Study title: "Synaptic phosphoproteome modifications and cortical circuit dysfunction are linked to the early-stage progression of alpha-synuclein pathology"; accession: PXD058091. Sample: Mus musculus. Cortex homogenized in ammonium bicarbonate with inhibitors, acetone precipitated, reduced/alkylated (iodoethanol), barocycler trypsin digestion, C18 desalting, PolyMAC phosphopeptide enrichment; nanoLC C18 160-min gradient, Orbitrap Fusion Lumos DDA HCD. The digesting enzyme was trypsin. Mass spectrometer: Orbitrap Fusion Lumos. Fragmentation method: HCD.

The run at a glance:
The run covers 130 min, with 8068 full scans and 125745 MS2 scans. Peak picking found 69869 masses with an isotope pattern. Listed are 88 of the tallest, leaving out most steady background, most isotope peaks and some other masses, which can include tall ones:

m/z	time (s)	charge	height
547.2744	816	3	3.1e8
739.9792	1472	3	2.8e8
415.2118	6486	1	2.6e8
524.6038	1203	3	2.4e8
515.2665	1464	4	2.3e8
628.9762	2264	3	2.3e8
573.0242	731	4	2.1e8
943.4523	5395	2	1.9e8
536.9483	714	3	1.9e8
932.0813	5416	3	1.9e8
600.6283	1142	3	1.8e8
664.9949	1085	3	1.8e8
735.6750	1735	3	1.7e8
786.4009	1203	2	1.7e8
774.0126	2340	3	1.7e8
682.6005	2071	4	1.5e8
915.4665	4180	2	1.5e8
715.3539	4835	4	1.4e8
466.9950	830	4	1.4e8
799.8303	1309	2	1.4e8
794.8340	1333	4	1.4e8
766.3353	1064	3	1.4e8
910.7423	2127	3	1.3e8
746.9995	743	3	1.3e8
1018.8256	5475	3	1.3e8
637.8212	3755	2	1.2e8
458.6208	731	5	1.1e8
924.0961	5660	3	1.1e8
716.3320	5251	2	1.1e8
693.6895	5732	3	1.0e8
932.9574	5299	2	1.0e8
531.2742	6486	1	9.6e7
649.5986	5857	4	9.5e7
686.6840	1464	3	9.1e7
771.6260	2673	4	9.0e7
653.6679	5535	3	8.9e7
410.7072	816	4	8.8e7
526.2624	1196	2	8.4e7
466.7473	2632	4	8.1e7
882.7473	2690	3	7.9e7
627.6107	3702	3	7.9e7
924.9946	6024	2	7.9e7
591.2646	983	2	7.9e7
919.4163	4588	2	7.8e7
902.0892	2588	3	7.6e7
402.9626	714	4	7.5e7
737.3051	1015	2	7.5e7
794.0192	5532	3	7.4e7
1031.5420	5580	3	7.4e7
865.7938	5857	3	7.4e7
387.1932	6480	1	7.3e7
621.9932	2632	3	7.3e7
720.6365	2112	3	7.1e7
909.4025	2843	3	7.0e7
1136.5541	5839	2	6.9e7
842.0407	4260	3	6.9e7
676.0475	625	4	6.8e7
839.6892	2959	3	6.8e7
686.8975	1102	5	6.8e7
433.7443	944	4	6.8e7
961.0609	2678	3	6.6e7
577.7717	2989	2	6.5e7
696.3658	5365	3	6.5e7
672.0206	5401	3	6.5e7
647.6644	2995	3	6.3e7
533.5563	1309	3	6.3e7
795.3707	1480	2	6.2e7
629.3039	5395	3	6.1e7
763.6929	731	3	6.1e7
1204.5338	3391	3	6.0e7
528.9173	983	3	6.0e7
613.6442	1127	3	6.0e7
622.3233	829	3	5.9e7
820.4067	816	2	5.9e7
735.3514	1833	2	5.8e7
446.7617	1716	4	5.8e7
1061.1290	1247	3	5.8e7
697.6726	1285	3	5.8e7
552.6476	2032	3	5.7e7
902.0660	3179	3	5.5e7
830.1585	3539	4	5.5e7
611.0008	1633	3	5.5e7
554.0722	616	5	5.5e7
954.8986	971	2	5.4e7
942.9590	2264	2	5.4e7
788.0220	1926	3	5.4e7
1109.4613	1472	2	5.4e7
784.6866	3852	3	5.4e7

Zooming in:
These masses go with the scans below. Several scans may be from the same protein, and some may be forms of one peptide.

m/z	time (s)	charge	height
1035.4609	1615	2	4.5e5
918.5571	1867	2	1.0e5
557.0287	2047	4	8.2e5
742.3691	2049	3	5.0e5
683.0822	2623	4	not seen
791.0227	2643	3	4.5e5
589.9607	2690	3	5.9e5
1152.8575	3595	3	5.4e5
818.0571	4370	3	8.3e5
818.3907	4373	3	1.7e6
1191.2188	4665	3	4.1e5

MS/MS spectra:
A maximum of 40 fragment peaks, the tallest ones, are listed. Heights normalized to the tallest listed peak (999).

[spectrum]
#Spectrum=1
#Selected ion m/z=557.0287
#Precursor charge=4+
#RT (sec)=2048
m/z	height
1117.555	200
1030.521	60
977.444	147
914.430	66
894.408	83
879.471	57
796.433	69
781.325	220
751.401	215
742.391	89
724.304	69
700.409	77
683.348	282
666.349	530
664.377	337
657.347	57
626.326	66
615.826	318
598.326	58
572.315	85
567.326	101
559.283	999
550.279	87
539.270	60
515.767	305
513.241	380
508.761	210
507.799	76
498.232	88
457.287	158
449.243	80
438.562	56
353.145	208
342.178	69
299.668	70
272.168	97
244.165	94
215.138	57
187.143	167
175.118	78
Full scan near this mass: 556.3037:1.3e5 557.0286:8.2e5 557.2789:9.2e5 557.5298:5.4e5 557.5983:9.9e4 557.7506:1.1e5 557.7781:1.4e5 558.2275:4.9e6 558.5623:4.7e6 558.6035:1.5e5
Best candidate: REGS[Phospho]TLGLTISGGTDKDGKPR - fair or REGST[Phospho]LGLTISGGTDKDGKPR - speculative
The site of the modification is ambiguous.
From: Glutamate receptor interacting protein 2 (Grip2, G3XA20)
Peak labels for the leading candidate:
175.118 → y1
272.168 → y2
457.287 → y4
572.315 → y5
700.409 → y6
1030.521 → y10
515.767 → y10^2
1117.555 → y11
559.283 → y11^2
615.826 → y12^2
666.349 → y13^2
751.401 → y15^2
724.304 → b6
781.325 → b7
894.408 → b8
498.232 → b9^2
550.279 → y11-H2O^2
657.347 → y13-H2O^2
742.391 → y15-H2O^2
513.241 → b5-H3PO4
626.326 → b6-H3PO4
683.348 → b7-H3PO4
342.178 → b7-H3PO4^2
796.433 → b8-H3PO4
977.444 → b9-H2O
449.243 → b9-H3PO4^2
187.143 → TL-CO internal
215.138 → TL internal

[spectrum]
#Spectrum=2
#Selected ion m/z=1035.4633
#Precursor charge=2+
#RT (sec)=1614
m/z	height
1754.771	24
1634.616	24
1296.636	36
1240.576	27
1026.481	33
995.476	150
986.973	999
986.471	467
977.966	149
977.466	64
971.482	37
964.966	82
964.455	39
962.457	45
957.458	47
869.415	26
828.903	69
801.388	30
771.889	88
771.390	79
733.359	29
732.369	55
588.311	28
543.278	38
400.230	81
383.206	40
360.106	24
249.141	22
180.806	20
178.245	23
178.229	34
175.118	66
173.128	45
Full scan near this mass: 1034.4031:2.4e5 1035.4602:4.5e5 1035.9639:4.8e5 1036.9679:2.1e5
Best candidate: SIDDEVVEQRS[Phospho]GSSTPQR - fair or SIDDEVVEQRSGS[Phospho]STPQR - speculative
The site of the modification is ambiguous.
From: 5'-AMP-activated protein kinase catalytic subunit alpha-2 (Prkaa2, Q8BRK8)
Peak labels for the leading candidate:
175.118 → y1
400.230 → y3
588.311 → y5
732.369 → y7
1754.771 → y15
383.206 → y3-NH3
801.388 → y8-H3PO4
543.278 → y10-H3PO4^2
771.390 → y14-H3PO4^2
828.903 → y15-H3PO4^2
1240.576 → b11-H3PO4
173.128 → a2
986.471 → parent-H3PO4^2
360.106 → DDE internal
771.889 → y14-H3PO4^2+i
986.973 → parent-H3PO4^2+i

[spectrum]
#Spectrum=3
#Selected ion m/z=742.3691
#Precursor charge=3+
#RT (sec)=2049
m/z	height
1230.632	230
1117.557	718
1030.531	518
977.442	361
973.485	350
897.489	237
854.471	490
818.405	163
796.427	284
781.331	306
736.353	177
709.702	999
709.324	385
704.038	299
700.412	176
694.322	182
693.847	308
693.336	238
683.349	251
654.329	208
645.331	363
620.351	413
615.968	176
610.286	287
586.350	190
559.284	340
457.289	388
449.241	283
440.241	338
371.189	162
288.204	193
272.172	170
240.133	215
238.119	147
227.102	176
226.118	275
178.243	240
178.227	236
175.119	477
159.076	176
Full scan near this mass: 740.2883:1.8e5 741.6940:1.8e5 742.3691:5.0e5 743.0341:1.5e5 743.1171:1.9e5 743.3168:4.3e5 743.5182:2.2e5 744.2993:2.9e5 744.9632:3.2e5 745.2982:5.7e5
Best candidate: REGS[Phospho]TLGLTISGGTDKDGKPR - tentative or REGST[Phospho]LGLTISGGTDKDGKPR - speculative
The site of the modification is ambiguous.
From: Glutamate receptor interacting protein 2 (Grip2, G3XA20)
Peak labels for the leading candidate:
175.119 → y1
272.172 → y2
457.289 → y4
700.412 → y6
1030.531 → y10
1117.557 → y11
559.284 → y11^2
1230.632 → y12
781.331 → b7
683.349 → b7-H3PO4
796.427 → b8-H3PO4
897.489 → b9-H3PO4
977.442 → b9-H2O
449.241 → b9-H3PO4^2
709.702 → parent-H3PO4^3
159.076 → GT internal

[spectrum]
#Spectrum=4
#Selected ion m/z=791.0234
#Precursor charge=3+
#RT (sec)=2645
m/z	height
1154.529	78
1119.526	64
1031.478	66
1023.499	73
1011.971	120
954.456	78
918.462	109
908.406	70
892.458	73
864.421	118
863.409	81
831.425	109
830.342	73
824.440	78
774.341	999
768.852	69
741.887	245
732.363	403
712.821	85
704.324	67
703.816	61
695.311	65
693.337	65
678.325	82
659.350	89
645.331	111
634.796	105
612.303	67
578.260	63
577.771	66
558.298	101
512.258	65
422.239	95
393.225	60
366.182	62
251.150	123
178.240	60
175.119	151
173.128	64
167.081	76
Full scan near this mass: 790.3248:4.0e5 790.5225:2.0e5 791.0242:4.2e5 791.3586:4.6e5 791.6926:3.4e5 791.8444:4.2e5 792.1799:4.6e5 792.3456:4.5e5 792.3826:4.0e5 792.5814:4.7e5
Best candidate: IHDLREQMMNSSVSSGS[Phospho]GSLR - tentative or IHDLREQMMNSSVSSGSGS[Phospho]LR - tentative or IHDLREQMMNSSVSS[Phospho]GSGSLR - speculative
The site of the modification is ambiguous.
From: Disks large homolog 1 (Dlg1, Q811D0)
Peak labels for the leading candidate:
175.119 → y1
830.342 → y8
251.150 → b2
366.182 → b3
892.458 → b7
1023.499 → b8
512.258 → b8^2
1154.529 → b9
577.771 → b9^2
634.796 → b10^2
678.325 → b11^2
558.298 → y6-H3PO4
645.331 → y7-H3PO4
732.363 → y8-H3PO4
831.425 → y9-H3PO4
918.462 → y10-H3PO4
1119.526 → y12-H3PO4
954.456 → y18-H3PO4^2
1011.971 → y19-H3PO4^2
712.821 → b12-H2O^2

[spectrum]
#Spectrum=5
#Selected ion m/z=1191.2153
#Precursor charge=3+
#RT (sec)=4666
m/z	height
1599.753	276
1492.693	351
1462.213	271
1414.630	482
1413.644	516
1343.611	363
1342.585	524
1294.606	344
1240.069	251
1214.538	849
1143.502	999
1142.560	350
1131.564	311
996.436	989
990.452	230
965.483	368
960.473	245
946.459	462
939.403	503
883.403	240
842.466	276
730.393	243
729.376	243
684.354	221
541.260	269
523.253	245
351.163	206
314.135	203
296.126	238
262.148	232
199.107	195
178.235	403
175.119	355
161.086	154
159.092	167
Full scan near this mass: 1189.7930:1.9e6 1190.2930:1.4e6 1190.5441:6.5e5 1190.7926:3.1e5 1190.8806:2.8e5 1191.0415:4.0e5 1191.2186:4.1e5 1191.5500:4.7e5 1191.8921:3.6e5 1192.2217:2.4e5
Best candidate: SLAPESVQTT[Phospho]PPAPSAQQTWAQAFGGSQGSSSSSR via the M+1 peak - tentative or SLAPESVQT[Phospho]TPPAPSAQQTWAQAFGGSQGSSSSSR via the M+1 peak - speculative or SLAPESVQTTPPAPS[Phospho]AQQTWAQAFGGSQGSSSSSR via the M+1 peak - speculative
The site of the modification is ambiguous.
From: MKIAA4127 protein (Bltp3a, Q570Z6)
Peak labels for the leading candidate:
175.119 → y1
262.148 → y2
523.253 → y5
939.403 → y10
996.436 → y11
1143.502 → y12
1214.538 → y13
1342.585 → y14
1413.644 → y15
684.354 → b7
296.126 → PES-H2O internal
314.135 → PES internal
541.260 → PESVQ internal
159.092 → imm(W)

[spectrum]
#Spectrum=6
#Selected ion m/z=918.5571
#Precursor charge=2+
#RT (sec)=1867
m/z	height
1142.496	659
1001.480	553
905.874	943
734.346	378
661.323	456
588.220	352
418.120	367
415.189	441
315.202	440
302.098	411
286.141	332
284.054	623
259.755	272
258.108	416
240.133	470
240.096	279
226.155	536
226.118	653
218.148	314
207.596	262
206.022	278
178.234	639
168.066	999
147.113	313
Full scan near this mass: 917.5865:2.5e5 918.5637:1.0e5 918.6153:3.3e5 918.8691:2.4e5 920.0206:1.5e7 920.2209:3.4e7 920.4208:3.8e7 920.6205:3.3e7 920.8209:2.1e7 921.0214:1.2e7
Best candidate: not identified

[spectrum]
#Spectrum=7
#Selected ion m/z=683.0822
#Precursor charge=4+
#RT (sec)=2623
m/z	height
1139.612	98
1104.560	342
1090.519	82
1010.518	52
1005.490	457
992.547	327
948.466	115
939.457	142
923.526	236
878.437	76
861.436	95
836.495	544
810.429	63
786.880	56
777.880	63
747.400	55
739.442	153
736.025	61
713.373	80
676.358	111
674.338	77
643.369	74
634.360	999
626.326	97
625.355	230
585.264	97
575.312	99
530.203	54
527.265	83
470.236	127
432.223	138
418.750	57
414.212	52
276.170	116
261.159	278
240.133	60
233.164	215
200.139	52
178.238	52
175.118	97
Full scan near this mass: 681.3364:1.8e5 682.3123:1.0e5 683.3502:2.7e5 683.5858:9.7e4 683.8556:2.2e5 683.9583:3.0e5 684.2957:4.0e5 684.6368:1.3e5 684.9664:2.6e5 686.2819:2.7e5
Best candidate: LKQSASFGS[Phospho]PVHSEALAPESVSHQR - tentative or LKQS[Phospho]ASFGSPVHSEALAPESVSHQR - speculative or LKQSASFGSPVHS[Phospho]EALAPESVSHQR - speculative or LKQSAS[Phospho]FGSPVHSEALAPESVSHQR - speculative
The site of the modification is ambiguous.
From: MKIAA4127 protein (Bltp3a, Q570Z6)
Peak labels for the leading candidate:
175.118 → y1
527.265 → y4
626.326 → y5
713.373 → y6
939.457 → y8
470.236 → y8^2
1010.518 → y9

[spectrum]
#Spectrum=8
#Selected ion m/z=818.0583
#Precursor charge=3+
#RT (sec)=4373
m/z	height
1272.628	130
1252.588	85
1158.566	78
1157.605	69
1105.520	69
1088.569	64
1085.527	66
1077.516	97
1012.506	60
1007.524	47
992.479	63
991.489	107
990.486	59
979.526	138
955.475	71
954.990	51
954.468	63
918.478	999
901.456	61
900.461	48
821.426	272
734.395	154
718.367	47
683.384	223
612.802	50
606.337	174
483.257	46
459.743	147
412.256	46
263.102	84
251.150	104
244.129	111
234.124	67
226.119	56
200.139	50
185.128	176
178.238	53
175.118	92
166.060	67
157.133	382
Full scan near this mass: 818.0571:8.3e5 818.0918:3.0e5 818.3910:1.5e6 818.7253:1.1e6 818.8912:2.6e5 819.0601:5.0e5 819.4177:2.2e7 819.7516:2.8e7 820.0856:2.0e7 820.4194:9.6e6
Best candidate: ALFDYDKTKDS[Phospho]GLPSQGLNFR - good
From: Disks large homolog 1 (Dlg1, Q811D0)
Peak labels:
175.118 → y1
606.337 → y5
734.395 → y6
821.426 → y7
918.478 → y8
459.743 → y8^2
1088.569 → y10
185.128 → b2
954.468 → b8
900.461 → y8-H2O
901.456 → y8-NH3
1157.605 → y11-H3PO4
1272.628 → y12-H3PO4
1085.527 → y19-H3PO4^2
157.133 → a2
244.129 → DK internal
263.102 → FD internal
483.257 → PSQGL internal
955.475 → b8+i

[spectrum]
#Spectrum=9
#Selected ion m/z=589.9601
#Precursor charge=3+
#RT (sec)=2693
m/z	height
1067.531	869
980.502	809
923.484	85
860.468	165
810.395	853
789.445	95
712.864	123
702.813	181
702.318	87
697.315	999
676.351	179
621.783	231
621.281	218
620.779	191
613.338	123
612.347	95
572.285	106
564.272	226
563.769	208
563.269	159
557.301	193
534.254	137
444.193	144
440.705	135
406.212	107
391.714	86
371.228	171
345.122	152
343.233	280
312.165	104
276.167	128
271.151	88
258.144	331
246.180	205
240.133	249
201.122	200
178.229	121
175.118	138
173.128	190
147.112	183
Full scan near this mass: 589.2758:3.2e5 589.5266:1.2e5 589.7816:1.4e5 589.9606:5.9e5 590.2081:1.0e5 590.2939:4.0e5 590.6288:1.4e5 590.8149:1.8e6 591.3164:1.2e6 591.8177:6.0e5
Best candidate: RNS[Phospho]ADKGVALSLDDVK - good
From: Acid-sensing ion channel 1 (Asic1, Q6NXK8)
Peak labels:
147.112 → y1
246.180 → y2
676.351 → y6
860.468 → y8
271.151 → b2
572.285 → y5-NH3
712.864 → b14-H3PO4^2
557.301 → parent-H3PO4^3
Likely interfering peptide: ISGLIYEETR, charge 2, m/z 590.81; its peaks: y1 175.118, b2 201.122, b3 258.144, y2 276.167, b4 371.228, y4 534.254, y5 697.315, y6 810.395, y7 923.484, y8 980.502, y9 1067.531

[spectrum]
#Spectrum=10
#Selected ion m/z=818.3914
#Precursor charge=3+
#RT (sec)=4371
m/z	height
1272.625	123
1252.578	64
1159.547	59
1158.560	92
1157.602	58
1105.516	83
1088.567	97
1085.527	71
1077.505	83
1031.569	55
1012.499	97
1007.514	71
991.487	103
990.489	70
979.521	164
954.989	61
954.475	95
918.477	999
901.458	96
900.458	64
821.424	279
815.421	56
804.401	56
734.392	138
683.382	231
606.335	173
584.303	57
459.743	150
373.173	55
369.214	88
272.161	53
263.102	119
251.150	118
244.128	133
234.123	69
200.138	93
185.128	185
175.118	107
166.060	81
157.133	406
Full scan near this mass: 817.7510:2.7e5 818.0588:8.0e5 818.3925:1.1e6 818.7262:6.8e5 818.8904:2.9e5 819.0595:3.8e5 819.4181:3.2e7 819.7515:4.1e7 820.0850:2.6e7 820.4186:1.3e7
Best candidate: ALFDYDKTKDS[Phospho]GLPSQGLNFR via the M+1 peak - good
From: Disks large homolog 1 (Dlg1, Q811D0)
Peak labels:
175.118 → y1
606.335 → y5
734.392 → y6
821.424 → y7
918.477 → y8
459.743 → y8^2
1031.569 → y9
185.128 → b2
804.401 → y7-NH3
900.458 → y8-H2O
901.458 → y8-NH3
1157.602 → y11-H3PO4
1272.625 → y12-H3PO4
1085.527 → y19-H3PO4^2
157.133 → a2
244.128 → DK internal
263.102 → FD internal

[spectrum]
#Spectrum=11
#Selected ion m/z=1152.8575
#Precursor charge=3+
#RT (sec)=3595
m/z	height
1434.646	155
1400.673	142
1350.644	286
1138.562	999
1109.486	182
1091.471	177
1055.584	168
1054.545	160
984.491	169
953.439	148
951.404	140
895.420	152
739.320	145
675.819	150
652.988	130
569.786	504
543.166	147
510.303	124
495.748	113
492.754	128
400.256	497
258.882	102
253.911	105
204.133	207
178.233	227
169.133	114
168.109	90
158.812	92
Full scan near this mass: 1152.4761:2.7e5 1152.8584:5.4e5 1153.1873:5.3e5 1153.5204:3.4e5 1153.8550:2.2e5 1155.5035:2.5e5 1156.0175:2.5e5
Best candidate: DGSGENLAAS[Phospho]QERLPSDGELPDPGPC[Carbamidomethyl]AQQPVGK - speculative or DGSGENLAASQERLPS[Phospho]DGELPDPGPC[Carbamidomethyl]AQQPVGK - speculative or DGS[Phospho]GENLAASQERLPSDGELPDPGPC[Carbamidomethyl]AQQPVGK - speculative
The site of the modification is ambiguous.
From: MKIAA4127 protein (Bltp3a, Q570Z6), if the peptide is right
Peak labels for the leading candidate:
204.133 → y2
400.256 → y4
984.491 → y9
492.754 → y9^2
1138.562 → y11
569.786 → y11^2
1350.644 → y13
675.819 → y13^2
543.166 → b6-NH3

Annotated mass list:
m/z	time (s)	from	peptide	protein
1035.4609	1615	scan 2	SIDDEVVEQRS[Phospho]GSSTPQR (site uncertain)	Prkaa2
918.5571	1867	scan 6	unknown	-
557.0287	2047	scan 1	REGS[Phospho]TLGLTISGGTDKDGKPR (site uncertain)	Grip2
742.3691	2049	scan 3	REGS[Phospho]TLGLTISGGTDKDGKPR (site uncertain)	Grip2
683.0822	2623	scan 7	LKQSASFGS[Phospho]PVHSEALAPESVSHQR (site uncertain)	Bltp3a
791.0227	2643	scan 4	IHDLREQMMNSSVSSGS[Phospho]GSLR (site uncertain)	Dlg1
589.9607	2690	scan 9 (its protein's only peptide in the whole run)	RNS[Phospho]ADKGVALSLDDVK	Asic1 (rests on one peptide)
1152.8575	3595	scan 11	DGSGENLAAS[Phospho]QERLPSDGELPDPGPC[Carbamidomethyl]AQQPVGK (only a guess)	Bltp3a, if the peptide is right
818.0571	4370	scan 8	ALFDYDKTKDS[Phospho]GLPSQGLNFR	Dlg1
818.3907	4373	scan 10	ALFDYDKTKDS[Phospho]GLPSQGLNFR via the M+1 peak	Dlg1
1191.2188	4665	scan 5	SLAPESVQTT[Phospho]PPAPSAQQTWAQAFGGSQGSSSSSR via the M+1 peak (site uncertain)	Bltp3a

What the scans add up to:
- Scans 4, 8 and 10: 2 peptides of Disks large homolog 1 (Dlg1, Q811D0). These scans cover residues 557-577 and 588-608 of its 905 residues.
- Scans 5 and 7: 2 peptides of MKIAA4127 protein (Bltp3a, Q570Z6). These scans cover residues 354-388 and 822-846 of its 1510 residues. Scan 11 may belong here too.